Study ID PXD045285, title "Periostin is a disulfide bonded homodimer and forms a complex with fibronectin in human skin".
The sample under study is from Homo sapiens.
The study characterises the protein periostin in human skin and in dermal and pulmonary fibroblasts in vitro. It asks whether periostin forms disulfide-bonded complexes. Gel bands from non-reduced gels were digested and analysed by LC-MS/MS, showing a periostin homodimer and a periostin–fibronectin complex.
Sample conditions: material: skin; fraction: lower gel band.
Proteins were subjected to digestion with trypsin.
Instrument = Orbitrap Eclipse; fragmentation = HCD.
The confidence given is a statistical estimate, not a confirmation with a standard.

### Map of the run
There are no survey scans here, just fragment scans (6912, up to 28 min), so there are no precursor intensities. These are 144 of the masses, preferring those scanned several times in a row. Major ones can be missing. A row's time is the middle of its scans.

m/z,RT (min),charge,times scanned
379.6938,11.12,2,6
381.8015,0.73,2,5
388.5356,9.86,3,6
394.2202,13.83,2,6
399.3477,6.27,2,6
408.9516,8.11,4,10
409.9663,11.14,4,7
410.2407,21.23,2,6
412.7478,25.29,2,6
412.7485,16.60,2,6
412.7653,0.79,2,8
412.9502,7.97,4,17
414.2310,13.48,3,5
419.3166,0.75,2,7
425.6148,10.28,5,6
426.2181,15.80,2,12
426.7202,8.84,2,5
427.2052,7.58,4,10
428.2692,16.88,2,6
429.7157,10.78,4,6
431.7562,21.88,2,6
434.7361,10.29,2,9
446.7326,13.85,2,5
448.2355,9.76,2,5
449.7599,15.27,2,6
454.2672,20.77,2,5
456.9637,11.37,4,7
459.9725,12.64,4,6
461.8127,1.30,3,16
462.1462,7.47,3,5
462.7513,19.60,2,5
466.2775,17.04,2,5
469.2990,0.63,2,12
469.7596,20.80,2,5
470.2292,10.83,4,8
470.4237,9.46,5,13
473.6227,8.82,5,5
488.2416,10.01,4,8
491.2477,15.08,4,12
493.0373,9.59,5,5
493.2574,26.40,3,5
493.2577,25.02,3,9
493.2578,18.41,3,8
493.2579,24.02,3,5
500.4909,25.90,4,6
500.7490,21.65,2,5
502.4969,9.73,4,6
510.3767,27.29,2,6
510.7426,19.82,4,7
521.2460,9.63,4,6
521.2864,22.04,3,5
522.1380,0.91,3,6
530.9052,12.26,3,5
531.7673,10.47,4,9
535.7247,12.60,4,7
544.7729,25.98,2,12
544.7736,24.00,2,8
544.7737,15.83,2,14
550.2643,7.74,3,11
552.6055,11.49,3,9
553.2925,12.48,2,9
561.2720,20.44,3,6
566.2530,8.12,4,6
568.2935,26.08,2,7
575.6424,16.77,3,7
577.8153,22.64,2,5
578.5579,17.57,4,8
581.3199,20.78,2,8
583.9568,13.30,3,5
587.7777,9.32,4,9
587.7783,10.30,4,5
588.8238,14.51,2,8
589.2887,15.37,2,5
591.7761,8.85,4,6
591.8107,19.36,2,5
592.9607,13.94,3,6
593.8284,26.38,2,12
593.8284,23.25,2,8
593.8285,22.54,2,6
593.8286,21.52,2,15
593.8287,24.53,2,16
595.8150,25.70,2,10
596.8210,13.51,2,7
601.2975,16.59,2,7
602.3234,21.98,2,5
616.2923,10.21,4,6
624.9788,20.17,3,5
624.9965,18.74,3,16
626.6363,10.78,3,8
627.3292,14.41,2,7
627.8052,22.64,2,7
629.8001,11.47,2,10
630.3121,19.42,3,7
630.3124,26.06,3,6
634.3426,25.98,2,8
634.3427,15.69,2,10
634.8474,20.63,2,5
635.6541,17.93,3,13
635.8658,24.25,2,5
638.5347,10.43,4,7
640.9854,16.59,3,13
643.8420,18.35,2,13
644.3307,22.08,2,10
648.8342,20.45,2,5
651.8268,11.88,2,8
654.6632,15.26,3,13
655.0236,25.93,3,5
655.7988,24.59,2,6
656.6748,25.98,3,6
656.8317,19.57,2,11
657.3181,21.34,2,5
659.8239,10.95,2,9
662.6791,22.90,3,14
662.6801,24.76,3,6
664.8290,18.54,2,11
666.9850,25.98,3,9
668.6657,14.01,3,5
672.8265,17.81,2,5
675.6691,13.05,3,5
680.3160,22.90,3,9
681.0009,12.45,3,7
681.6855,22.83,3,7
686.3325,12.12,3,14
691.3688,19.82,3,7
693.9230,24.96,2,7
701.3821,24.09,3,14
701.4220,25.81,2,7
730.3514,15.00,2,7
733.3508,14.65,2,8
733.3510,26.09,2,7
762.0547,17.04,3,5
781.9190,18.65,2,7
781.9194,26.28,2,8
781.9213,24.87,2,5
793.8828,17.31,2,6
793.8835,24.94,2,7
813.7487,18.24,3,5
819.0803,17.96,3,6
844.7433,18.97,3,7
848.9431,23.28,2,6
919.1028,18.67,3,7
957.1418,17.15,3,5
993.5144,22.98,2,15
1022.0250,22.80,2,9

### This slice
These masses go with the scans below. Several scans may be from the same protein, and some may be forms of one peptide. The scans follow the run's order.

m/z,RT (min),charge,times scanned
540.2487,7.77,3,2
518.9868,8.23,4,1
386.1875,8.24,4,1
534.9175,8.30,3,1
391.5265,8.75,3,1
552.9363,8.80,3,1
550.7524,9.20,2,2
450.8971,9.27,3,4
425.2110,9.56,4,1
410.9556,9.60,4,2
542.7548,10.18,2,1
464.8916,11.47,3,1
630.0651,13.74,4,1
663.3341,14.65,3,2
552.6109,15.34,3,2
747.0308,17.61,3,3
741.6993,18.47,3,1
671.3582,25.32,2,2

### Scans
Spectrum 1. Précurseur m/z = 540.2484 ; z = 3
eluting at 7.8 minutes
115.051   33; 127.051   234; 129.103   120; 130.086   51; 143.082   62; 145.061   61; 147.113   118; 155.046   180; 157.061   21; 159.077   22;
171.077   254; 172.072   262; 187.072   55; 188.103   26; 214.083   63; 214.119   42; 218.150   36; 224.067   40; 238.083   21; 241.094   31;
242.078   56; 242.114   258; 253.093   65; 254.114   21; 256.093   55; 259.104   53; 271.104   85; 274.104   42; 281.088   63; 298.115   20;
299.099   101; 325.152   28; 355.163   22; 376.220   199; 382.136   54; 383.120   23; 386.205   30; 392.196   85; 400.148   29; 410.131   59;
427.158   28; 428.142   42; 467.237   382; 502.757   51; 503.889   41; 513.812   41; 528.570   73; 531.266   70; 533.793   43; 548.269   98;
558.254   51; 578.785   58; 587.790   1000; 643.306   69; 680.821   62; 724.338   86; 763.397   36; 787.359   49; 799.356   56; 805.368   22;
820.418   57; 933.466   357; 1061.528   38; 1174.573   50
Peak labels:
* 147.11 = y1
* 218.15 = y2
* 376.22 = y4
* 548.27 = y6
* 763.40 = y8
* 820.42 = y9
* 933.47 = y10
* 467.24 = y10++
* 502.76 = y11++
* 1061.53 = y12
* 531.27 = y12++
* 1174.57 = y13
* 587.79 = y13++
* 680.82 = y15++
* 724.34 = y16++
* 172.07 = b2
* 259.10 = b3
* 129.10 = y1-H2O
* 130.09 = y1-NH3
* 578.79 = y13-H2O++
* 643.31 = y14-H2O++
* 155.05 = b2-NH3
* 241.09 = b3-H2O
* 242.08 = b3-NH3
* 298.12 = b4-H2O
* 299.10 = b4-NH3
* 427.16 = b5-H2O
* 428.14 = b5-NH3
* 127.05 = internal SG-H2O
* 143.08 = internal P[Oxidation]G-CO
* 145.06 = internal SG
* 159.08 = internal TG
* 171.08 = internal P[Oxidation]G
* 187.07 = internal GE
* 242.11 = internal P[Oxidation]GA
* 256.09 = internal SGE-H2O
* 274.10 = internal SGE
* 355.16 = internal P[Oxidation]GAP[Oxidation]
* 386.21 = internal P[Oxidation]GSK
* 558.25 = internal P[Oxidation]GSKGD
Top candidate: GNSGEP[Oxidation]GAP[Oxidation]GSKGDTGAK [probable]
Protein: Collagen alpha-1(I) chain (COL1A1, P02452)

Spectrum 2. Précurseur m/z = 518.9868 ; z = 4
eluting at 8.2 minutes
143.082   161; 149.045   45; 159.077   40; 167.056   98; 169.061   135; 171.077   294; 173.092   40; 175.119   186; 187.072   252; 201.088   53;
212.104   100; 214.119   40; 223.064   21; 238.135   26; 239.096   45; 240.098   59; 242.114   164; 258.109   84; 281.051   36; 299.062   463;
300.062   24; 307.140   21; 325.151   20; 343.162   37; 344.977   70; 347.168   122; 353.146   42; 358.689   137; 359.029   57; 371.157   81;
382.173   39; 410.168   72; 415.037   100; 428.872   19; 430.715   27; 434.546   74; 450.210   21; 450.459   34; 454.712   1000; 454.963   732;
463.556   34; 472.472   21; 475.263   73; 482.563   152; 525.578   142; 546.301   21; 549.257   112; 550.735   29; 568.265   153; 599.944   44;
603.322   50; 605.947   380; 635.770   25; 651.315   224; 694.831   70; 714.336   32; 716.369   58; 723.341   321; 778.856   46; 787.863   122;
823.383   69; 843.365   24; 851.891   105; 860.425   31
Peak labels:
* 175.12 = y1
* 347.17 = y3
* 475.26 = y4
* 238.14 = y4++
* 546.30 = y5
* 603.32 = y6
* 716.37 = y7
* 358.69 = y7++
* 860.43 = y9
* 430.72 = y9++
* 651.32 = y13++
* 434.55 = y13+++
* 694.83 = y14++
* 463.56 = y14+++
* 723.34 = y15++
* 482.56 = y15+++
* 787.86 = y16++
* 525.58 = y16+++
* 823.38 = y17++
* 549.26 = y17+++
* 851.89 = y18++
* 568.27 = y18+++
* 605.95 = y19+++
* 454.71 = y19++++
* 472.47 = y20++++
* 187.07 = b2
* 258.11 = b3
* 371.16 = b4
* 635.77 = b14++
* 714.34 = y15-H2O++
* 778.86 = y16-H2O++
* 169.06 = b2-H2O
* 240.10 = b3-H2O
* 353.15 = b4-H2O
* 410.17 = b5-H2O
* 159.08 = a2
* 343.16 = a4
* 143.08 = internal P[Oxidation]G-CO
* 171.08 = internal P[Oxidation]G
* 173.09 = internal AE-CO
* 201.09 = internal AE
* 242.11 = internal GAP[Oxidation]
* 454.96 = y19++++ iso1
Top candidate: EGAP[Oxidation]GAEGSP[Oxidation]GRDGSP[Oxidation]GAKGDR [favoured]
Protein: Collagen alpha-1(I) chain (COL1A1, P02452), if the peptide is right

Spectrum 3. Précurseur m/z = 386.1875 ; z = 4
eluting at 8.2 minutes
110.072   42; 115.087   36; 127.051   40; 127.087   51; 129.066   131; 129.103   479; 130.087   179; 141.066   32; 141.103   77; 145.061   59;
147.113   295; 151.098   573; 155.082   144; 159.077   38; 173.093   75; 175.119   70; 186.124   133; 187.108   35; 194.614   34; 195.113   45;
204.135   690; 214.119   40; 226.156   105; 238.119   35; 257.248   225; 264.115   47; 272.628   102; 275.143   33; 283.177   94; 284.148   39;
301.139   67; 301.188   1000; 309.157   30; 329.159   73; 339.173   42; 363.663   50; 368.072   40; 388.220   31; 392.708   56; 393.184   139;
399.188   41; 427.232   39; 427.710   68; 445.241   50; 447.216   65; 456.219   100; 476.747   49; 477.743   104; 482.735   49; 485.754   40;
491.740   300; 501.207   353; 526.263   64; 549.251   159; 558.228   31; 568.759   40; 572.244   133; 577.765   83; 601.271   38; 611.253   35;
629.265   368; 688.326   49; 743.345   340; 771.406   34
Peak labels:
* 147.11 = y1
* 204.14 = y2
* 301.19 = y3
* 151.10 = y3++
* 388.22 = y4
* 194.61 = y4++
* 445.24 = y5
* 688.33 = y8
* 485.75 = y11++
* 329.16 = b3
* 501.21 = b5
* 572.24 = b6
* 629.27 = b7
* 363.66 = b8++
* 427.71 = b9++
* 456.22 = b10++
* 491.74 = b11++
* 549.25 = b12++
* 577.77 = b13++
* 129.10 = y1-H2O
* 130.09 = y1-NH3
* 186.12 = y2-H2O
* 187.11 = y2-NH3
* 283.18 = y3-H2O
* 427.23 = y5-H2O
* 214.12 = y5-H2O++
* 476.75 = y11-H2O++
* 611.25 = b7-H2O
* 447.22 = b10-H2O++
* 482.74 = b11-H2O++
* 568.76 = b13-H2O++
* 145.06 = a2
* 601.27 = a7
* 127.09 = internal GP-CO
* 129.07 = internal AG
* 155.08 = internal GP
* 226.16 = internal PK
* 526.26 = internal PKGADG
Top candidate: GDRGDAGPKGADGSPGK [secure]
Protein: Collagen alpha-1(I) chain (COL1A1, P02452)

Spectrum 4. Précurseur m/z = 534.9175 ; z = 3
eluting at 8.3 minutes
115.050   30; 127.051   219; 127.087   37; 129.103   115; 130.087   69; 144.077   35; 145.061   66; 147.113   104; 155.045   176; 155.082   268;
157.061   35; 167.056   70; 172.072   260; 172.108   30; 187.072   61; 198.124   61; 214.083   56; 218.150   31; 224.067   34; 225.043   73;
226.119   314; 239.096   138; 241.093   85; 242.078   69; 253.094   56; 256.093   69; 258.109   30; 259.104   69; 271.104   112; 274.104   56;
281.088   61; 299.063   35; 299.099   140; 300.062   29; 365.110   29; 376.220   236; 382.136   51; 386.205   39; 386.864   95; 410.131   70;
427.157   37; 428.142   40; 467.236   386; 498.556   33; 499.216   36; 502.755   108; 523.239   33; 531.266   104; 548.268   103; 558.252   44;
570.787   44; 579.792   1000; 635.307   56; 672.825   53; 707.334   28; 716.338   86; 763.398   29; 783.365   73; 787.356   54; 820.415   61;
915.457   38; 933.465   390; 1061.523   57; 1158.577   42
Compared with scan 1, this peptide measures about 15.99 Da lighter. Recurring here: that scan's y6, y8, y9, y10, y10++, y11++, y12 and y12++. Shifted by that mass, divided by the ion's charge: scan 1's y13 to 1158.58, y13++ to 579.79, y15++ to 672.83, y16++ to 716.34.
Peak labels:
* 147.11 = y1
* 218.15 = y2
* 376.22 = y4
* 548.27 = y6
* 763.40 = y8
* 820.42 = y9
* 933.47 = y10
* 467.24 = y10++
* 502.76 = y11++
* 1061.52 = y12
* 531.27 = y12++
* 1158.58 = y13
* 579.79 = y13++
* 672.83 = y15++
* 716.34 = y16++
* 172.07 = b2
* 259.10 = b3
* 129.10 = y1-H2O
* 130.09 = y1-NH3
* 915.46 = y10-H2O
* 570.79 = y13-H2O++
* 635.31 = y14-H2O++
* 707.33 = y16-H2O++
* 155.05 = b2-NH3
* 241.09 = b3-H2O
* 242.08 = b3-NH3
* 299.10 = b4-NH3
* 427.16 = b5-H2O
* 428.14 = b5-NH3
* 144.08 = a2
* 127.05 = internal SG-H2O
* 127.09 = internal PG-CO
* 145.06 = internal SG
* 155.08 = internal PG
* 187.07 = internal GE
* 226.12 = internal PGA
* 256.09 = internal SGE-H2O
* 258.11 = internal P[Oxidation]GS
* 274.10 = internal SGE
* 386.21 = internal P[Oxidation]GSK
* 558.25 = internal P[Oxidation]GSKGD
Top candidate: GNSGEPGAP[Oxidation]GSKGDTGAK [probable]
Protein: Collagen alpha-1(I) chain (COL1A1, P02452)

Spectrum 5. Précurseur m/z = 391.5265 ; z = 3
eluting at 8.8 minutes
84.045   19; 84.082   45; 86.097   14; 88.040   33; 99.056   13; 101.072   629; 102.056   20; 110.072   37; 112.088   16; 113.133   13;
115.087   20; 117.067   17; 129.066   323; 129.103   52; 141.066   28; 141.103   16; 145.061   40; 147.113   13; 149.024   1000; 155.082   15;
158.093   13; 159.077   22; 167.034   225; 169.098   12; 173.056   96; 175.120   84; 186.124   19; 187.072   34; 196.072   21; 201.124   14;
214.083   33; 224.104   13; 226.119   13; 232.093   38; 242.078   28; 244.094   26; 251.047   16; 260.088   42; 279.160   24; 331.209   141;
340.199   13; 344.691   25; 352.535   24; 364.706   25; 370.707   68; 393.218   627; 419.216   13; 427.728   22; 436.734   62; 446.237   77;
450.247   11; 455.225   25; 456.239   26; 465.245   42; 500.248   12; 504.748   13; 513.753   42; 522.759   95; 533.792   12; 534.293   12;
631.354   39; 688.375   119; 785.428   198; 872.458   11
Peak labels:
* 175.12 = y1
* 331.21 = y3
* 446.24 = y4
* 631.35 = y5
* 688.38 = y6
* 344.69 = y6++
* 785.43 = y7
* 393.22 = y7++
* 872.46 = y8
* 436.73 = y8++
* 465.25 = y9++
* 522.76 = y10++
* 129.07 = b2
* 244.09 = b3
* 158.09 = y1-NH3
* 427.73 = y8-H2O++
* 456.24 = y9-H2O++
* 513.75 = y10-H2O++
* 101.07 = a2
* 117.07 = internal GS-CO
* 145.06 = internal GS
* 155.08 = internal PG
* 159.08 = internal AD-CO
* 173.06 = internal DG
* 187.07 = internal AD
* 242.08 = internal DGS-H2O
* 260.09 = internal DGS
* 340.20 = internal PGK[Carbamidomethyl]
* 455.23 = internal PGK[Carbamidomethyl]D
* 88.04 = imm D
* 112.09 = imm R-NH3
Top candidate: GADGSPGK[Carbamidomethyl]DGVR [probable]
Protein: Collagen alpha-1(I) chain (COL1A1, P02452)

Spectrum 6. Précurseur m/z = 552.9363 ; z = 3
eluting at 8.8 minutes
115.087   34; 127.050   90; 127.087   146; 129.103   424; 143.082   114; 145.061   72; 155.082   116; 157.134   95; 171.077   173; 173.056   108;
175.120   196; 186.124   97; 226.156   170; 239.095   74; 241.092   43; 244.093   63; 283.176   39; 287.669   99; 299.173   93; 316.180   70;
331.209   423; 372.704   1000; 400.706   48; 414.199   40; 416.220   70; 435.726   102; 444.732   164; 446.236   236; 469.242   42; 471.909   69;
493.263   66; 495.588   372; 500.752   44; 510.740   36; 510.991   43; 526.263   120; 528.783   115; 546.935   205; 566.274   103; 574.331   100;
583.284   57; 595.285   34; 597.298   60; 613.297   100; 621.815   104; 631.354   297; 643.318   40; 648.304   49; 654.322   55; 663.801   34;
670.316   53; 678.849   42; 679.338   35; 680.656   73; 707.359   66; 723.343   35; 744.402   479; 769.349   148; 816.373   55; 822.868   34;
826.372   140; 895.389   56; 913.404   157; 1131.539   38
Relative to scan 5, this peptide measures about 484.23 Da heavier. Shared peaks include scan 5's y1, y3 and y4. Moved by the same mass, divided by the ion's charge: scan 5's y8++ to 678.85 (y14++ here), y9++ to 707.36 (y15++ here).
Peak labels:
* 175.12 = y1
* 331.21 = y3
* 446.24 = y4
* 574.33 = y5
* 287.67 = y5++
* 631.35 = y6
* 316.18 = y6++
* 744.40 = y7
* 372.70 = y7++
* 416.22 = y8++
* 444.73 = y9++
* 1131.54 = y12
* 566.27 = y12++
* 678.85 = y14++
* 707.36 = y15++
* 471.91 = y15+++
* 495.59 = y16+++
* 173.06 = b2
* 244.09 = b3
* 526.26 = b6
* 583.28 = b7
* 654.32 = b8
* 769.35 = b9
* 826.37 = b10
* 913.40 = b11
* 663.80 = b15++
* 435.73 = y9-H2O++
* 621.82 = y13-NH3++
* 895.39 = b11-H2O
* 145.06 = a2
* 546.94 = p-H2O+++
* 127.09 = internal GP-CO
* 143.08 = internal P[Oxidation]G-CO
* 155.08 = internal GP
* 171.08 = internal P[Oxidation]G
* 186.12 = internal KG
* 226.16 = internal PK
* 283.18 = internal GPK
* 299.17 = internal P[Oxidation]GK
* 414.20 = internal P[Oxidation]GKD
* 469.24 = internal PKGAD
Top candidate: GDAGPKGADGSP[Oxidation]GKDGVR [probable]
Protein: Collagen alpha-1(I) chain (COL1A1, P02452)

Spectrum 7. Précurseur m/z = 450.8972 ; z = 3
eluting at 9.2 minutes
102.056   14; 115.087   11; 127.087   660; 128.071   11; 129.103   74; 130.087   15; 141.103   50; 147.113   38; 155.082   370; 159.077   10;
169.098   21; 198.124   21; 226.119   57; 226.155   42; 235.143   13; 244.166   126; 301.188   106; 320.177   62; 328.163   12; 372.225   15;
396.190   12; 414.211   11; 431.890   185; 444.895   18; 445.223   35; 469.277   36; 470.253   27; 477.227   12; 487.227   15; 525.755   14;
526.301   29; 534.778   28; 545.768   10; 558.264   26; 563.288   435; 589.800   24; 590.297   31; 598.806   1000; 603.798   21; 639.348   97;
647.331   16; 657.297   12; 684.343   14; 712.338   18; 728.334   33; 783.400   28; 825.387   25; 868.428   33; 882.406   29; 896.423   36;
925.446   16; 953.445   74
Peak labels:
* 147.11 = y1
* 244.17 = y2
* 301.19 = y3
* 372.23 = y4
* 469.28 = y5
* 235.14 = y5++
* 526.30 = y6
* 639.35 = y7
* 320.18 = y7++
* 783.40 = y9
* 470.25 = y10++
* 534.78 = y11++
* 563.29 = y12++
* 598.81 = y13++
* 647.33 = y14++
* 431.89 = y14+++
* 155.08 = b2
* 226.12 = b3
* 712.34 = b8
* 825.39 = b9
* 882.41 = b10
* 525.76 = b12++
* 129.10 = y1-H2O
* 130.09 = y1-NH3
* 226.16 = y2-H2O
* 589.80 = y13-H2O++
* 590.30 = y13-NH3++
* 127.09 = a2
* 198.12 = a3
* 684.34 = a8
* 444.90 = p-H2O+++
* 445.22 = p-NH3+++
* 141.10 = internal PA-CO
* 169.10 = internal PA
* 396.19 = internal P[Oxidation]GPAG
* 414.21 = internal AGER
* 102.06 = imm E
Top candidate: GPAGERGSP[Oxidation]GPAGPK [probable]
Protein: Collagen alpha-1(I) chain (COL1A1, P02452)

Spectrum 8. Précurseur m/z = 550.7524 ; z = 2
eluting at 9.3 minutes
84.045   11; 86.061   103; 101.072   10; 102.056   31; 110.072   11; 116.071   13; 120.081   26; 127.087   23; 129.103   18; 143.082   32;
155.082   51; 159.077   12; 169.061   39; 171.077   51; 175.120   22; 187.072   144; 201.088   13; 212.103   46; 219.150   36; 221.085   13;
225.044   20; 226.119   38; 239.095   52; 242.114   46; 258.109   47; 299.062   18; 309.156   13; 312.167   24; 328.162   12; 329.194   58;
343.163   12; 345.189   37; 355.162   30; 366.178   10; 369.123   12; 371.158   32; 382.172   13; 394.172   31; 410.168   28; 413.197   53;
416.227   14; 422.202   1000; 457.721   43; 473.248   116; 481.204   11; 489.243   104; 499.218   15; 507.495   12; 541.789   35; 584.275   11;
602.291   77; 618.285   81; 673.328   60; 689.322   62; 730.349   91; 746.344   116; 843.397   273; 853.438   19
Peak labels:
* 175.12 = y1
* 329.19 = y3
* 416.23 = y4
* 473.25 = y5
* 602.29 = y6
* 673.33 = y7
* 730.35 = y8
* 843.40 = y9
* 422.20 = y9++
* 457.72 = y10++
* 187.07 = b2
* 258.11 = b3
* 371.16 = b4
* 499.22 = b6
* 312.17 = y3-NH3
* 584.28 = y6-H2O
* 328.16 = y7-H2O++
* 413.20 = y9-H2O++
* 169.06 = b2-H2O
* 410.17 = b5-H2O
* 481.20 = b6-H2O
* 102.06 = a1
* 159.08 = a2
* 343.16 = a4
* 127.09 = internal PG-CO
* 143.08 = internal P[Oxidation]G-CO
* 155.08 = internal PG
* 171.08 = internal P[Oxidation]G
* 201.09 = internal AE
* 242.11 = internal GAP[Oxidation]
* 84.05 = imm E-H2O
Top candidate: EGAP[Oxidation]GAEGSPGR [favoured]
Protein: Collagen alpha-1(I) chain (COL1A1, P02452), if the peptide is right

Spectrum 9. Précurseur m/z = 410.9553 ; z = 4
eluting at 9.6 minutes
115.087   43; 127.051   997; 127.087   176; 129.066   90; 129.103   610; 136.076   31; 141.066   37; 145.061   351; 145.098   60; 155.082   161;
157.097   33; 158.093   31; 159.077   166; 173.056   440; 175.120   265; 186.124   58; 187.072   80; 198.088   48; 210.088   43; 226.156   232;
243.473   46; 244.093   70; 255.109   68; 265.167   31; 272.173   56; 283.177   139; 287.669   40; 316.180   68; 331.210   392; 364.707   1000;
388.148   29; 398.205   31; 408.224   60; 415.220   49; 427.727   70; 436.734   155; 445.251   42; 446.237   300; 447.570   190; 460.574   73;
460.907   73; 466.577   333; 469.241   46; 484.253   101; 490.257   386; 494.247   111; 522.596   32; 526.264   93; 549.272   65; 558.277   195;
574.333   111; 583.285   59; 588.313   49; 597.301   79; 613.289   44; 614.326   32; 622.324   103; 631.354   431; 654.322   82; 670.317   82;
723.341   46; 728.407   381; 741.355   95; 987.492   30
Against scan 6, the neutral mass is about 15.99 Da lighter. The peaks in common include that scan's b8, y1, y3, y4, y5, y5++, y6 and y6++. Moved by the same mass, divided by the ion's charge: scan 6's y7 to 728.41, y7++ to 364.71, y8++ to 408.22, y9++ to 436.73, y12++ to 558.28.
Peak labels:
* 175.12 = y1
* 331.21 = y3
* 446.24 = y4
* 574.33 = y5
* 287.67 = y5++
* 631.35 = y6
* 316.18 = y6++
* 728.41 = y7
* 364.71 = y7++
* 243.47 = y7+++
* 408.22 = y8++
* 436.73 = y9++
* 987.49 = y10
* 494.25 = y10++
* 558.28 = y12++
* 622.32 = y13++
* 415.22 = y13+++
* 447.57 = y14+++
* 466.58 = y15+++
* 490.26 = y16+++
* 173.06 = b2
* 244.09 = b3
* 526.26 = b6
* 583.29 = b7
* 654.32 = b8
* 158.09 = y1-NH3
* 614.33 = y6-NH3
* 427.73 = y9-H2O++
* 549.27 = y12-H2O++
* 145.06 = a2
* 127.09 = internal GP-CO
* 129.07 = internal AG
* 129.10 = internal GV-CO
* 155.08 = internal GP
* 157.10 = internal GV
* 159.08 = internal DA-CO
* 186.12 = internal KG
* 187.07 = internal DA
* 226.16 = internal PK
* 283.18 = internal GPK
* 398.21 = internal PGKD
* 469.24 = internal PKGAD
Top candidate: GDAGPKGADGSPGKDGVR [secure]
Protein: Collagen alpha-1(I) chain (COL1A1, P02452)

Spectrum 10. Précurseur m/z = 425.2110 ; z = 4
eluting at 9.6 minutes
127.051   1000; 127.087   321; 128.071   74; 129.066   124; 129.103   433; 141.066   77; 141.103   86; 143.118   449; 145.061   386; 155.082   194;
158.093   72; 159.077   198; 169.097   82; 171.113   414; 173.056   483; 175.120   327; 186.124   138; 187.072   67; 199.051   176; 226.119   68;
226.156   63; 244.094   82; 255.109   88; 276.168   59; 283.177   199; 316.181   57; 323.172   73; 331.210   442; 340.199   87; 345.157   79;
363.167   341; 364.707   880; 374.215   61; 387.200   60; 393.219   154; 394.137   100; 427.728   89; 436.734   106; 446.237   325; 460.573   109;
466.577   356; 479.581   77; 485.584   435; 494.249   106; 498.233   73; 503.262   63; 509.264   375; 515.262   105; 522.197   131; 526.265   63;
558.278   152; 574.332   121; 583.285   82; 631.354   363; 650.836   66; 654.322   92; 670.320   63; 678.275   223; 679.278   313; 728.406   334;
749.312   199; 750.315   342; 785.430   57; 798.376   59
Compared with scan 9, this peptide measures about 57.02 Da heavier. Shared peaks include that scan's y5, y6, y6++, y7, y7++, y9++, y10++ and y12++. Shifted by that mass, divided by the ion's charge: scan 9's b6 to 583.29, y13++ to 650.84, y14+++ to 466.58, y15+++ to 485.58, y16+++ to 509.26.
Peak labels:
* 175.12 = y1
* 331.21 = y3
* 446.24 = y4
* 574.33 = y5
* 631.35 = y6
* 316.18 = y6++
* 728.41 = y7
* 364.71 = y7++
* 436.73 = y9++
* 494.25 = y10++
* 558.28 = y12++
* 650.84 = y13++
* 466.58 = y14+++
* 485.58 = y15+++
* 509.26 = y16+++
* 173.06 = b2
* 244.09 = b3
* 583.29 = b6
* 158.09 = y1-NH3
* 427.73 = y9-H2O++
* 145.06 = a2
* 127.09 = internal GP-CO
* 129.07 = internal AG
* 155.08 = internal GP
* 159.08 = internal DA-CO
* 186.12 = internal GK
* 187.07 = internal DA
* 226.12 = internal AGP
* 283.18 = internal PK[Carbamidomethyl]
* 340.20 = internal GPK[Carbamidomethyl]
* 526.27 = internal PK[Carbamidomethyl]GAD
Top candidate: GDAGPK[Carbamidomethyl]GADGSPGKDGVR [favoured] or GDAGPKGAD[Carbamidomethyl]GSPGKDGVR [outside chance]
Protein: Collagen alpha-1(I) chain (COL1A1, P02452), if the peptide is right

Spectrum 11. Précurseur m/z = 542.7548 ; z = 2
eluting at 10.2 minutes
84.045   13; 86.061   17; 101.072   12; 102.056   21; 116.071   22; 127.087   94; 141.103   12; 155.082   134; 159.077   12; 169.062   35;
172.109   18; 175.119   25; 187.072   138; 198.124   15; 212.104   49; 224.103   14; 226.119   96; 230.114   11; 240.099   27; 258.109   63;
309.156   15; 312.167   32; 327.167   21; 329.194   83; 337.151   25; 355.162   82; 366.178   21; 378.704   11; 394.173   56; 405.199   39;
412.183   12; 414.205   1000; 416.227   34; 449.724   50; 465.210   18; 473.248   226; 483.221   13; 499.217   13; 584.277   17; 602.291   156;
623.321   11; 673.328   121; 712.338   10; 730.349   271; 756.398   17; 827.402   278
Peak labels:
* 175.12 = y1
* 329.19 = y3
* 416.23 = y4
* 473.25 = y5
* 602.29 = y6
* 673.33 = y7
* 730.35 = y8
* 827.40 = y9
* 414.21 = y9++
* 449.72 = y10++
* 187.07 = b2
* 258.11 = b3
* 355.16 = b4
* 412.18 = b5
* 483.22 = b6
* 312.17 = y3-NH3
* 584.28 = y6-H2O
* 712.34 = y8-H2O
* 405.20 = y9-H2O++
* 169.06 = b2-H2O
* 240.10 = b3-H2O
* 337.15 = b4-H2O
* 394.17 = b5-H2O
* 465.21 = b6-H2O
* 102.06 = a1
* 159.08 = a2
* 230.11 = a3
* 327.17 = a4
* 127.09 = internal PG-CO
* 155.08 = internal PG
* 226.12 = internal GAP
* 499.22 = internal PGAEGS
* 84.05 = imm E-H2O
Top candidate: EGAPGAEGSPGR [secure]
Protein: Collagen alpha-1(I) chain (COL1A1, P02452)

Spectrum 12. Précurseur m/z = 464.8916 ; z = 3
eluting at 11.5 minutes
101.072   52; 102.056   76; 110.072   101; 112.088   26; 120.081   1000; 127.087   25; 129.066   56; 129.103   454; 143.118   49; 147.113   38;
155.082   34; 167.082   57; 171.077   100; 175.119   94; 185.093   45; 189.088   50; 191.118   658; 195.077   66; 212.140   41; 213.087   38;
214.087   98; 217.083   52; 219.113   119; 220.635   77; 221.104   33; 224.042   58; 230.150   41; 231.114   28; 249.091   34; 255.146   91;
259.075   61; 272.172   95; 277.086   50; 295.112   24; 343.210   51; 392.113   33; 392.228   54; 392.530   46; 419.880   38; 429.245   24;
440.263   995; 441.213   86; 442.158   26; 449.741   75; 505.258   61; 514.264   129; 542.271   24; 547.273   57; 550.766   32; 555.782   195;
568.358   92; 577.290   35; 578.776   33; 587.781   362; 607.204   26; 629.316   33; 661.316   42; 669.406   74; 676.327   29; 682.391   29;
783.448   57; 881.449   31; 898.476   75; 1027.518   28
Peak labels:
* 175.12 = y1
* 272.17 = y2
* 343.21 = y3
* 440.26 = y4
* 220.64 = y4++
* 568.36 = y5
* 669.41 = y6
* 783.45 = y7
* 392.23 = y7++
* 898.48 = y8
* 449.74 = y8++
* 1027.52 = y9
* 514.26 = y9++
* 587.78 = y10++
* 661.32 = y11++
* 441.21 = y11+++
* 219.11 = b2
* 255.15 = y2-NH3
* 881.45 = y8-NH3
* 505.26 = y9-H2O++
* 555.78 = y10-CH4SO++
* 578.78 = y10-H2O++
* 629.32 = y11-CH4SO++
* 191.12 = a2
* 212.14 = internal TK-H2O
* 230.15 = internal TK
* 249.09 = internal M[Oxidation]E-CO
* 259.08 = internal M[Oxidation]E-H2O
* 277.09 = internal M[Oxidation]E
* 295.11 = internal FM[Oxidation]
* 392.11 = internal M[Oxidation]ED
* 102.06 = imm E
* 112.09 = imm R-NH3
* 120.08 = imm F
Top candidate: AFM[Oxidation]EDNTKPAPR [secure]
Protein: Olfactomedin-like protein 1 (OLFML1, Q6UWY5)

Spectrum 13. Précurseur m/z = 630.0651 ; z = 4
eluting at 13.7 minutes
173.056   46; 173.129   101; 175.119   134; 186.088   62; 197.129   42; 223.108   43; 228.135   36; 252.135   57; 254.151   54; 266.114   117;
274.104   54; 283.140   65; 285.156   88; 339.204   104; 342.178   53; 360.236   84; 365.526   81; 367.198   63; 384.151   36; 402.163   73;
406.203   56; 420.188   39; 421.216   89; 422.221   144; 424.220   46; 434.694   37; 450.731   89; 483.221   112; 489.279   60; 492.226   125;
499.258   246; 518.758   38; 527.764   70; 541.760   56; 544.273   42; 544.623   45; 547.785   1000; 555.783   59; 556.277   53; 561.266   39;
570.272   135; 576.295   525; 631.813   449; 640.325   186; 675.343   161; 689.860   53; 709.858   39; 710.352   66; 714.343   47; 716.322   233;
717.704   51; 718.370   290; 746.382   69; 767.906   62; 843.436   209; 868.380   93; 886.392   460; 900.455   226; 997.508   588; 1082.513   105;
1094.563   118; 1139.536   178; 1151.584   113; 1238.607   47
Peak labels:
* 175.12 = y1
* 360.24 = y3
* 489.28 = y4
* 675.34 = y6
* 746.38 = y7
* 843.44 = y8
* 422.22 = y8++
* 900.46 = y9
* 450.73 = y9++
* 997.51 = y10
* 499.26 = y10++
* 1094.56 = y11
* 547.79 = y11++
* 365.53 = y11+++
* 1151.58 = y12
* 576.30 = y12++
* 640.33 = y13++
* 689.86 = y14++
* 718.37 = y15++
* 767.91 = y16++
* 544.62 = y17+++
* 173.06 = b2
* 274.10 = b3
* 402.16 = b5
* 716.32 = b8
* 886.39 = b10
* 492.23 = b11++
* 1082.51 = b12
* 541.76 = b12++
* 1139.54 = b13
* 570.27 = b13++
* 1238.61 = b14
* 631.81 = y13-NH3++
* 709.86 = y15-NH3++
* 384.15 = b5-H2O
* 868.38 = b10-H2O
* 434.69 = b10-H2O++
* 483.22 = b11-H2O++
* 561.27 = b13-H2O++
* 186.09 = internal QG
* 197.13 = internal PV
* 228.14 = internal VQ
* 252.14 = internal GPP
* 254.15 = internal GPV
* 283.14 = internal QGP
* 285.16 = internal GVQ
* 342.18 = internal GVQG
* 367.20 = internal P[Oxidation]GPV
* 424.22 = internal P[Oxidation]GPVG
Top candidate: GDTGAKGEP[Oxidation]GPVGVQGPPGPAGEEGKR [favoured]
Protein: Collagen alpha-1(I) chain (COL1A1, P02452), if the peptide is right

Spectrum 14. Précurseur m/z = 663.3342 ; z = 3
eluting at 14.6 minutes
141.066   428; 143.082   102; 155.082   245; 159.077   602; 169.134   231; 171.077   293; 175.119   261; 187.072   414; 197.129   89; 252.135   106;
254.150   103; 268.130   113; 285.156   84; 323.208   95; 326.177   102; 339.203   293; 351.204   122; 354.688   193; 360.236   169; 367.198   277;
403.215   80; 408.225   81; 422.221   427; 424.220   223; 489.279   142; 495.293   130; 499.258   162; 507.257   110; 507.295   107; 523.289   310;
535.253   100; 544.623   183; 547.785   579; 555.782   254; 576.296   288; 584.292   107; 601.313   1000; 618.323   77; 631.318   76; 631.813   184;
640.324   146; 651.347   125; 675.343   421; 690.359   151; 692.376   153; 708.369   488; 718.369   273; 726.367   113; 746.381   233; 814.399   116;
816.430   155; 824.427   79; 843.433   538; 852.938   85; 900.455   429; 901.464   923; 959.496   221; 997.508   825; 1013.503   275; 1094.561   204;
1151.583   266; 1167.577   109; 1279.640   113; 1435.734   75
Peak labels:
* 175.12 = y1
* 360.24 = y3
* 489.28 = y4
* 618.32 = y5
* 675.34 = y6
* 746.38 = y7
* 843.43 = y8
* 422.22 = y8++
* 900.46 = y9
* 997.51 = y10
* 499.26 = y10++
* 1094.56 = y11
* 547.79 = y11++
* 1151.58 = y12
* 576.30 = y12++
* 1279.64 = y13
* 640.32 = y13++
* 1435.73 = y15
* 718.37 = y15++
* 816.43 = y17++
* 901.46 = y19++
* 601.31 = y19+++
* 187.07 = b2
* 631.32 = y13-H2O++
* 631.81 = y13-NH3++
* 535.25 = b6-H2O
* 159.08 = a2
* 143.08 = internal P[Oxidation]G-CO
* 155.08 = internal GP
* 169.13 = internal PV-CO
* 171.08 = internal P[Oxidation]G
* 197.13 = internal PV
* 252.14 = internal GPP
* 254.15 = internal GPV
* 268.13 = internal P[Oxidation]GP
* 285.16 = internal GVQ
* 367.20 = internal P[Oxidation]GPV
* 424.22 = internal P[Oxidation]GPVG
* 523.29 = internal P[Oxidation]GPVGV
Top candidate: GEP[Oxidation]GPVGVQGPPGPAGEEGKR [uncertain] or GEPGP[Oxidation]VGVQGPPGPAGEEGKR [outside chance]
Protein: Collagen alpha-1(I) chain (COL1A1, P02452), if the peptide is right

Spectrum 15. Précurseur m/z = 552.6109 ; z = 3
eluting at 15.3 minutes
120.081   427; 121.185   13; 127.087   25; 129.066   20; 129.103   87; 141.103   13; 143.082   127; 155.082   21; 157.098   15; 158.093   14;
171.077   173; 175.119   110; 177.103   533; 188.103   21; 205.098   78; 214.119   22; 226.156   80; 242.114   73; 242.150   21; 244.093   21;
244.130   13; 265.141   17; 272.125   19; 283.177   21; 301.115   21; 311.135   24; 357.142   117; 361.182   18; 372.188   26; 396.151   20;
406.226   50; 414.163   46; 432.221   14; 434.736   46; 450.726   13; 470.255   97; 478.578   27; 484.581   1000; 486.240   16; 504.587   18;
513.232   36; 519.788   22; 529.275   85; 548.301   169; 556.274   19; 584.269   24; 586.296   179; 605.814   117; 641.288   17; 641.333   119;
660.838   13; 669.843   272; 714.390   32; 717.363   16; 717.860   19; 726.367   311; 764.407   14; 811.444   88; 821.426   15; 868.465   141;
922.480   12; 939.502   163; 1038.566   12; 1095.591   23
Peak labels:
* 175.12 = y1
* 361.18 = y3
* 432.22 = y4
* 529.28 = y5
* 265.14 = y5++
* 586.30 = y6
* 714.39 = y7
* 811.44 = y8
* 406.23 = y8++
* 868.47 = y9
* 434.74 = y9++
* 939.50 = y10
* 470.26 = y10++
* 1038.57 = y11
* 519.79 = y11++
* 1095.59 = y12
* 548.30 = y12++
* 605.81 = y13++
* 641.33 = y14++
* 669.84 = y15++
* 726.37 = y16++
* 484.58 = y16+++
* 205.10 = b2
* 158.09 = y1-NH3
* 922.48 = y10-NH3
* 660.84 = y15-H2O++
* 717.36 = y16-H2O++
* 717.86 = y16-NH3++
* 177.10 = a2
* 127.09 = internal GP-CO
* 129.07 = internal GA
* 129.10 = internal GV-CO
* 143.08 = internal P[Oxidation]G-CO
* 155.08 = internal GP
* 157.10 = internal GV
* 171.08 = internal P[Oxidation]G
* 226.16 = internal PK
* 242.11 = internal P[Oxidation]GA
* 244.09 = internal GAD
* 272.13 = internal DGV
* 283.18 = internal GPK
* 301.12 = internal GADG
* 357.14 = internal P[Oxidation]GAD
* 414.16 = internal P[Oxidation]GADG
* 513.23 = internal P[Oxidation]GADGV
* 120.08 = imm F
Top candidate: GFP[Oxidation]GADGVAGPKGPAGER [probable]
Protein: Collagen alpha-1(I) chain (COL1A1, P02452)

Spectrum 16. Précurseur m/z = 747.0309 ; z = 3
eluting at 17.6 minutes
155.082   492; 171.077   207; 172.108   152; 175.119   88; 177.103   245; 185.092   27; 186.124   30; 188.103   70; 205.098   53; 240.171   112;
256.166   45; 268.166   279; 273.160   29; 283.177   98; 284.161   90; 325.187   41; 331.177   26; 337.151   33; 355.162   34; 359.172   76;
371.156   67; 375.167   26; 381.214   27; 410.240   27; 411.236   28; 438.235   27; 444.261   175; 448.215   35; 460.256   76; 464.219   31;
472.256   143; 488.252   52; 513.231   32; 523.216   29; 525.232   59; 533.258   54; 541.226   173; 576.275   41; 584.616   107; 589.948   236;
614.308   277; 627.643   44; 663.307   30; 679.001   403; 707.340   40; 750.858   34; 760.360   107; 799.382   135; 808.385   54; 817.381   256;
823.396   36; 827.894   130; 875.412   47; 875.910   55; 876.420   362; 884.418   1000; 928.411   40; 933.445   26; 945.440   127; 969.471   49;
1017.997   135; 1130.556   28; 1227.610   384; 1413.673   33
Peak labels:
* 175.12 = y1
* 448.22 = y4
* 576.28 = y6
* 663.31 = y7
* 760.36 = y8
* 817.38 = y9
* 945.44 = y10
* 1130.56 = y12
* 1227.61 = y13
* 614.31 = y13++
* 1413.67 = y15
* 707.34 = y15++
* 750.86 = y16++
* 799.38 = y17++
* 827.89 = y18++
* 884.42 = y19++
* 969.47 = y21++
* 1018.00 = y22++
* 679.00 = y22+++
* 205.10 = b2
* 359.17 = b4
* 472.26 = b5
* 928.41 = y10-NH3
* 464.22 = y10-H2O++
* 875.41 = y19-H2O++
* 875.91 = y19-NH3++
* 823.40 = b18-H2O++
* 177.10 = a2
* 331.18 = a4
* 444.26 = a5
* 155.08 = internal PG
* 171.08 = internal P[Oxidation]G
* 185.09 = internal PS
* 186.12 = internal GK
* 268.17 = internal PGL
* 283.18 = internal PGK
* 284.16 = internal GLP[Oxidation]
* 355.16 = internal P[Oxidation]GPS
* 371.16 = internal PSGE
* 381.21 = internal PGLP[Oxidation]
* 411.24 = internal PGKQ
* 438.24 = internal PGLP[Oxidation]G
* 525.23 = internal PSGEPG
* 541.23 = internal P[Oxidation]GPSGE
Top candidate: GFPGLP[Oxidation]GPSGEPGKQGPSGASGER [favoured]
Protein: Collagen alpha-1(I) chain (COL1A1, P02452), if the peptide is right

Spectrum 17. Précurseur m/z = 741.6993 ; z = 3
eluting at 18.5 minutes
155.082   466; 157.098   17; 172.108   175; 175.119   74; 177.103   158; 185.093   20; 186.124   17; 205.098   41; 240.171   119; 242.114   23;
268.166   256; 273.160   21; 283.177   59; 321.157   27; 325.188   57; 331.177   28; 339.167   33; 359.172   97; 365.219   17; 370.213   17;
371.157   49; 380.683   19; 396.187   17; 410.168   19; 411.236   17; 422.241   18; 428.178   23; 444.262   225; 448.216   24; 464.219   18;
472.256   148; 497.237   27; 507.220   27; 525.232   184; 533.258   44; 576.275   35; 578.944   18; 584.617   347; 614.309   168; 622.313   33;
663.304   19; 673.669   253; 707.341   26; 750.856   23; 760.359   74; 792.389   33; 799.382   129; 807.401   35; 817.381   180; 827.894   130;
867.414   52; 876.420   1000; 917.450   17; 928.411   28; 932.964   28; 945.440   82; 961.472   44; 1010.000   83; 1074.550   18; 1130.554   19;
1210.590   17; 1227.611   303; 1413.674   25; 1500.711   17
Peak labels:
* 175.12 = y1
* 448.22 = y4
* 576.28 = y6
* 663.30 = y7
* 760.36 = y8
* 380.68 = y8++
* 817.38 = y9
* 945.44 = y10
* 1130.55 = y12
* 1227.61 = y13
* 614.31 = y13++
* 1413.67 = y15
* 707.34 = y15++
* 1500.71 = y16
* 750.86 = y16++
* 799.38 = y17++
* 827.89 = y18++
* 876.42 = y19++
* 932.96 = y20++
* 961.47 = y21++
* 1010.00 = y22++
* 673.67 = y22+++
* 205.10 = b2
* 359.17 = b4
* 472.26 = b5
* 928.41 = y10-NH3
* 464.22 = y10-H2O++
* 1210.59 = y13-NH3
* 867.41 = y19-H2O++
* 177.10 = a2
* 331.18 = a4
* 444.26 = a5
* 155.08 = internal PG
* 157.10 = internal PS-CO
* 185.09 = internal PS
* 186.12 = internal GK
* 242.11 = internal GPS
* 268.17 = internal PGL
* 283.18 = internal PGK
* 325.19 = internal GLPG
* 339.17 = internal PGPS
* 365.22 = internal PGLP
* 371.16 = internal PSGE
* 396.19 = internal PGPSG
* 411.24 = internal PGKQ
* 422.24 = internal PGLPG
* 525.23 = internal PGPSGE
Top candidate: GFPGLPGPSGEPGKQGPSGASGER [secure]
Protein: Collagen alpha-1(I) chain (COL1A1, P02452)

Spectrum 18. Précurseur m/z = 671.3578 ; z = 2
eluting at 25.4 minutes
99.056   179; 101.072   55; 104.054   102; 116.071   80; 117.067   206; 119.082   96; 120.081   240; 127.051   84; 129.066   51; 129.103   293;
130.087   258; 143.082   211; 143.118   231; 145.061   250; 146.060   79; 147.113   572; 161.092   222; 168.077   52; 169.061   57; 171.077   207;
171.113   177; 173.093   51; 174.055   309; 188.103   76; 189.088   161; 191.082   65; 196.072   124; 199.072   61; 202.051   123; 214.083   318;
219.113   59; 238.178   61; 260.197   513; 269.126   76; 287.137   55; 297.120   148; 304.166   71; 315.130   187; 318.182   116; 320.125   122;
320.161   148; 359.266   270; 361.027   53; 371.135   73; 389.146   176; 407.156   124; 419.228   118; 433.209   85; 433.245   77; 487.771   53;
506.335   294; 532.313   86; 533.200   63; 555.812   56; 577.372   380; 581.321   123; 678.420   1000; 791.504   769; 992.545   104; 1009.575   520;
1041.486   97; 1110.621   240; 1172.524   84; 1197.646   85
Peak labels:
* 147.11 = y1
* 260.20 = y2
* 359.27 = y3
* 506.34 = y4
* 577.37 = y5
* 678.42 = y6
* 791.50 = y7
* 1009.58 = y8
* 1110.62 = y9
* 555.81 = y9++
* 1197.65 = y10
* 145.06 = b2
* 129.10 = y1-H2O
* 130.09 = y1-NH3
* 992.55 = y8-NH3
* 127.05 = b2-H2O
* 214.08 = b3-H2O
* 315.13 = b4-H2O
* 533.20 = b5-H2O
* 117.07 = a2
* 161.09 = internal ST-CO
* 171.08 = internal ST-H2O
* 173.09 = internal TA
* 189.09 = internal ST
* 219.11 = internal AF
* 318.18 = internal AFV
* 320.13 = internal TW[Dioxidation]
* 320.16 = internal TAF
* 389.15 = internal STW[Dioxidation]-H2O
* 407.16 = internal STW[Dioxidation]
* 419.23 = internal TAFV
* 433.21 = internal TW[Dioxidation]L
* 433.25 = internal LTAF
* 120.08 = imm F
Top candidate: GSSTW[Dioxidation]LTAFVLK [probable]
Protein: Complement C4-B (C4B, P0C0L5)

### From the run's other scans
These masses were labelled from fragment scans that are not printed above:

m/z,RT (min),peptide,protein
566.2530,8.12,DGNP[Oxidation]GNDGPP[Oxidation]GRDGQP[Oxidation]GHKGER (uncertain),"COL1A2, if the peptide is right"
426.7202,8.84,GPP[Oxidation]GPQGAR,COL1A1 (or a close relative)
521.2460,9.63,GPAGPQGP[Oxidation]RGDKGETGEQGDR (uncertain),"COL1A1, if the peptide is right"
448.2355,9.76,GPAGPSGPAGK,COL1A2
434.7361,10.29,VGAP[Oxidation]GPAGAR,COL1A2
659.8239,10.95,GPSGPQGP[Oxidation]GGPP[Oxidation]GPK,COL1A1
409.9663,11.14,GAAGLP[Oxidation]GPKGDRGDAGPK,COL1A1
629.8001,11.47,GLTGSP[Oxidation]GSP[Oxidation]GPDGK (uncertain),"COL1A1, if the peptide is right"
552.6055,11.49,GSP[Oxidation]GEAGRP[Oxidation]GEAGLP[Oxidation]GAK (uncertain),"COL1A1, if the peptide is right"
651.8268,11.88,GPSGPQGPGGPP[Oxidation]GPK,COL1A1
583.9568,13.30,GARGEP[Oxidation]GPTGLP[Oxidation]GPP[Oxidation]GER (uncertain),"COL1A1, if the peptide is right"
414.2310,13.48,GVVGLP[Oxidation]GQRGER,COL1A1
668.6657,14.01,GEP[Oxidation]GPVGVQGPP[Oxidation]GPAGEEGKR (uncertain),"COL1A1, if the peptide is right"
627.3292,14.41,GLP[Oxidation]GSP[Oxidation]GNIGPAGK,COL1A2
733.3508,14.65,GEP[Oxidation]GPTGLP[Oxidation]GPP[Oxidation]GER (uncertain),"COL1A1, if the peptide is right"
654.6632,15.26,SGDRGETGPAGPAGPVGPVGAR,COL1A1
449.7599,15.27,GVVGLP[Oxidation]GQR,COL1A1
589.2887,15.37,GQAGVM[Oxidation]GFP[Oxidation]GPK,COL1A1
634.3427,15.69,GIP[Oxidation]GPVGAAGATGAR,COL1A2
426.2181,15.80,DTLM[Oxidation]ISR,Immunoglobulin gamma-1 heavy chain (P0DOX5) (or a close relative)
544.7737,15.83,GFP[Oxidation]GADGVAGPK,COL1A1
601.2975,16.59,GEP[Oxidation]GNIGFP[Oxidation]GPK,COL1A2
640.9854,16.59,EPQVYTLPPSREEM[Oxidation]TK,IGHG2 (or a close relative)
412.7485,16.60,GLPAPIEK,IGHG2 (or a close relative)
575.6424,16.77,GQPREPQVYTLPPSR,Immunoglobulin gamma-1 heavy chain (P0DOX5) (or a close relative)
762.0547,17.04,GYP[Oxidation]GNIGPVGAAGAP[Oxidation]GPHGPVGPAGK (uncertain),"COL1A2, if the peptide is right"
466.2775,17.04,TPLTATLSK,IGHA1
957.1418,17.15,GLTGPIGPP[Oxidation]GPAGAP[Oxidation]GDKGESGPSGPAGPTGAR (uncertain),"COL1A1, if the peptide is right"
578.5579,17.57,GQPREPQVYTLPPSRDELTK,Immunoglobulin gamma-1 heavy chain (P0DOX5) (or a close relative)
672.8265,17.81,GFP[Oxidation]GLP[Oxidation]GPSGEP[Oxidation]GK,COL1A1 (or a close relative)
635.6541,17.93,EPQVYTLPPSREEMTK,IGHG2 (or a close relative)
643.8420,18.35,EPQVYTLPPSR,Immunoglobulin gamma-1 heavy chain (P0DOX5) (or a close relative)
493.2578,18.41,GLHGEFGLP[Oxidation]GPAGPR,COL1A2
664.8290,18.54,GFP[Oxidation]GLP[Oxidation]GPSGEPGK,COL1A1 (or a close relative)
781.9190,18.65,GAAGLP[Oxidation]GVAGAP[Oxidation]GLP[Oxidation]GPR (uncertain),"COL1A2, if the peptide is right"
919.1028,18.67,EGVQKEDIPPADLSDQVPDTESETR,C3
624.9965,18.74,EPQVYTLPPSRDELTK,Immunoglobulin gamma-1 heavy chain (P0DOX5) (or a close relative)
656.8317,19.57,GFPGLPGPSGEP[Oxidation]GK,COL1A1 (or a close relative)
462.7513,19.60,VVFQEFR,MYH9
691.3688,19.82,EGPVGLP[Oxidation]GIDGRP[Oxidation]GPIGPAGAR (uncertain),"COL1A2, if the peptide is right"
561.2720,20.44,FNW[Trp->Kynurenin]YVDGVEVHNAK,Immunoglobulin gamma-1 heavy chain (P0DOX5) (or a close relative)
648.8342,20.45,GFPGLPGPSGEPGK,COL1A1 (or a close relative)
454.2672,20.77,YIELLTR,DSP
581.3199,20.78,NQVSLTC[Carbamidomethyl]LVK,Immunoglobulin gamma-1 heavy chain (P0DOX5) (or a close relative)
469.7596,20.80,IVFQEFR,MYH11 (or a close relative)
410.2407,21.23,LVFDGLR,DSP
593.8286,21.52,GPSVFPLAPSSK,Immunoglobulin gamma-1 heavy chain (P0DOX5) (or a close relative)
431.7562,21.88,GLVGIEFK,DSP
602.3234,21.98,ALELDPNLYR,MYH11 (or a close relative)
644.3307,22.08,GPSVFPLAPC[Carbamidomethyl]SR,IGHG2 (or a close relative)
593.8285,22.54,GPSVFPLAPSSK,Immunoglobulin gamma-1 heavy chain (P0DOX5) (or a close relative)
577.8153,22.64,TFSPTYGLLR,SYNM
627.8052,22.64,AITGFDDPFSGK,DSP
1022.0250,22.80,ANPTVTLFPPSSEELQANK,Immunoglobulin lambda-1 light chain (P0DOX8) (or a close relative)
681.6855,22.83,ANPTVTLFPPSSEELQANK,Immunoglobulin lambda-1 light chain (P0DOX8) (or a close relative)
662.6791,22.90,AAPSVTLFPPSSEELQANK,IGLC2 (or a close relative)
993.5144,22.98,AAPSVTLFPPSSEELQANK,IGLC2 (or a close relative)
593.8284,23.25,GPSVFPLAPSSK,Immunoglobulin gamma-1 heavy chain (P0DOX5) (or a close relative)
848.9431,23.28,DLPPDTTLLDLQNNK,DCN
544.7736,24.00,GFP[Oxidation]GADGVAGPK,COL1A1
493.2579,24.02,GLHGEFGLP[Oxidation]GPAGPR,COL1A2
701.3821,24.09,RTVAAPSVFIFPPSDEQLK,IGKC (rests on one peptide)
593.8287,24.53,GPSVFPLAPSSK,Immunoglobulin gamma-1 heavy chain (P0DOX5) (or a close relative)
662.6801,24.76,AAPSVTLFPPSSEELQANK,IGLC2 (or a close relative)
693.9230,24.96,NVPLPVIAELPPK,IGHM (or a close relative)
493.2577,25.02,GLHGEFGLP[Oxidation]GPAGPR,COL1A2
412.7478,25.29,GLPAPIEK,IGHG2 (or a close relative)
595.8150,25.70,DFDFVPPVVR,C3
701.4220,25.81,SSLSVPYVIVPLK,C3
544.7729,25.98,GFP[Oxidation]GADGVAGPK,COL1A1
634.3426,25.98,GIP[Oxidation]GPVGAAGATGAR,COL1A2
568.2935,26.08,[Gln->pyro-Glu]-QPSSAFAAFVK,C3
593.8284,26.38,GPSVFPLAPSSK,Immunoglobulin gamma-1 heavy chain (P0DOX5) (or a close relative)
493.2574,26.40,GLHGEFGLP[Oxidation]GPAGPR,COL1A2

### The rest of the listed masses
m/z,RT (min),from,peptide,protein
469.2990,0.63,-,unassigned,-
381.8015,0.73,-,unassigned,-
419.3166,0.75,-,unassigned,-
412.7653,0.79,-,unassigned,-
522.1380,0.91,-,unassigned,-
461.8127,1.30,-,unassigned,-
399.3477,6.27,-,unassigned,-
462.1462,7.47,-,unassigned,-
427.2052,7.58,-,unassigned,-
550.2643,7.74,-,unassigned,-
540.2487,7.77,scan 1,GNSGEP[Oxidation]GAP[Oxidation]GSKGDTGAK,COL1A1
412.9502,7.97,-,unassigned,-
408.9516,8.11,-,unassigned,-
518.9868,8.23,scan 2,EGAP[Oxidation]GAEGSP[Oxidation]GRDGSP[Oxidation]GAKGDR (uncertain),"COL1A1, if the peptide is right"
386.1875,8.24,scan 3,GDRGDAGPKGADGSPGK,COL1A1
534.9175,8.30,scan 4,GNSGEPGAP[Oxidation]GSKGDTGAK,COL1A1
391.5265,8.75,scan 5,GADGSPGK[Carbamidomethyl]DGVR,COL1A1
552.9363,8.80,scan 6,GDAGPKGADGSP[Oxidation]GKDGVR,COL1A1
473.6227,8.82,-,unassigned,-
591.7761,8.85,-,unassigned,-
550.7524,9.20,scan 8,EGAP[Oxidation]GAEGSPGR (uncertain),"COL1A1, if the peptide is right"
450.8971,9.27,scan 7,GPAGERGSP[Oxidation]GPAGPK,COL1A1
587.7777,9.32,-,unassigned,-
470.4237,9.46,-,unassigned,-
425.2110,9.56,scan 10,GDAGPK[Carbamidomethyl]GADGSPGKDGVR (uncertain),"COL1A1, if the peptide is right"
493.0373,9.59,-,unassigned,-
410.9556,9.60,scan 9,GDAGPKGADGSPGKDGVR,COL1A1
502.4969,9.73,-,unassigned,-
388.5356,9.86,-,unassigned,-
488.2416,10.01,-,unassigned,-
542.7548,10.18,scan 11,EGAPGAEGSPGR,COL1A1
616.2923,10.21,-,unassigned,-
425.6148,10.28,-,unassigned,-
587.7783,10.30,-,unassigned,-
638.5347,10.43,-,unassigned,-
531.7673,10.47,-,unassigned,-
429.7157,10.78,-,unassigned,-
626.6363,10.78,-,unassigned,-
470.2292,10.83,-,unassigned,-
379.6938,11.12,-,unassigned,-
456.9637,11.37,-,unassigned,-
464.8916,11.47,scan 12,AFM[Oxidation]EDNTKPAPR,OLFML1
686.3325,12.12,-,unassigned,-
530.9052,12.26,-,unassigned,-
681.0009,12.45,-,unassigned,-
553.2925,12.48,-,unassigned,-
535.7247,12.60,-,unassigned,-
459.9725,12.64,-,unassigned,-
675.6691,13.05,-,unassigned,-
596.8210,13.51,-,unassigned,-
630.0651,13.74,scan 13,GDTGAKGEP[Oxidation]GPVGVQGPPGPAGEEGKR (uncertain),"COL1A1, if the peptide is right"
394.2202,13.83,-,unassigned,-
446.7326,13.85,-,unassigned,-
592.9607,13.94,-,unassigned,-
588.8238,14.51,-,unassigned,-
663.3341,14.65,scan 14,GEP[Oxidation]GPVGVQGPPGPAGEEGKR (uncertain),"COL1A1, if the peptide is right"
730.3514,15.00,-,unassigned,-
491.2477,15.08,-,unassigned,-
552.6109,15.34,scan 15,GFP[Oxidation]GADGVAGPKGPAGER,COL1A1
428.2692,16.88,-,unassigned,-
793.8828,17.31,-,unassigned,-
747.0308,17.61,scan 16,GFPGLP[Oxidation]GPSGEPGKQGPSGASGER (uncertain),"COL1A1, if the peptide is right"
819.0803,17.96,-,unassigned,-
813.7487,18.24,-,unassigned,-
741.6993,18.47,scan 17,GFPGLPGPSGEPGKQGPSGASGER,COL1A1
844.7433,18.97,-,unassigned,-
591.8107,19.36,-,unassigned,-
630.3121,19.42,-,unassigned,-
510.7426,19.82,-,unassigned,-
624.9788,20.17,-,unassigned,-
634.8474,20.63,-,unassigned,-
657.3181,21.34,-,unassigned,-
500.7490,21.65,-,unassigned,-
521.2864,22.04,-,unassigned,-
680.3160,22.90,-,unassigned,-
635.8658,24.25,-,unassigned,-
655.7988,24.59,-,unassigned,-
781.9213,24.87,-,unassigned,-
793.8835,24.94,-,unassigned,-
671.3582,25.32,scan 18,GSSTW[Dioxidation]LTAFVLK,C4B
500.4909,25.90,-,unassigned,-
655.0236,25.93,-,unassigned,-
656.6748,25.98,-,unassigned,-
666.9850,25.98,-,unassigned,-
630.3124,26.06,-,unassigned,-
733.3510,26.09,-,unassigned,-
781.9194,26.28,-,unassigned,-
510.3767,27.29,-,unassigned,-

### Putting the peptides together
- Scans 1, 3, 4, 5, 6, 7, 9, 11, 15 and 17: 8 peptides of Collagen alpha-1(I) chain (COL1A1, P02452). These scans cover residues 431-448, 494-520, 743-763, 971-994 and 1015-1026 of its 1464 residues. Scans 2, 8, 10, 13, 14 and 16 may belong here too.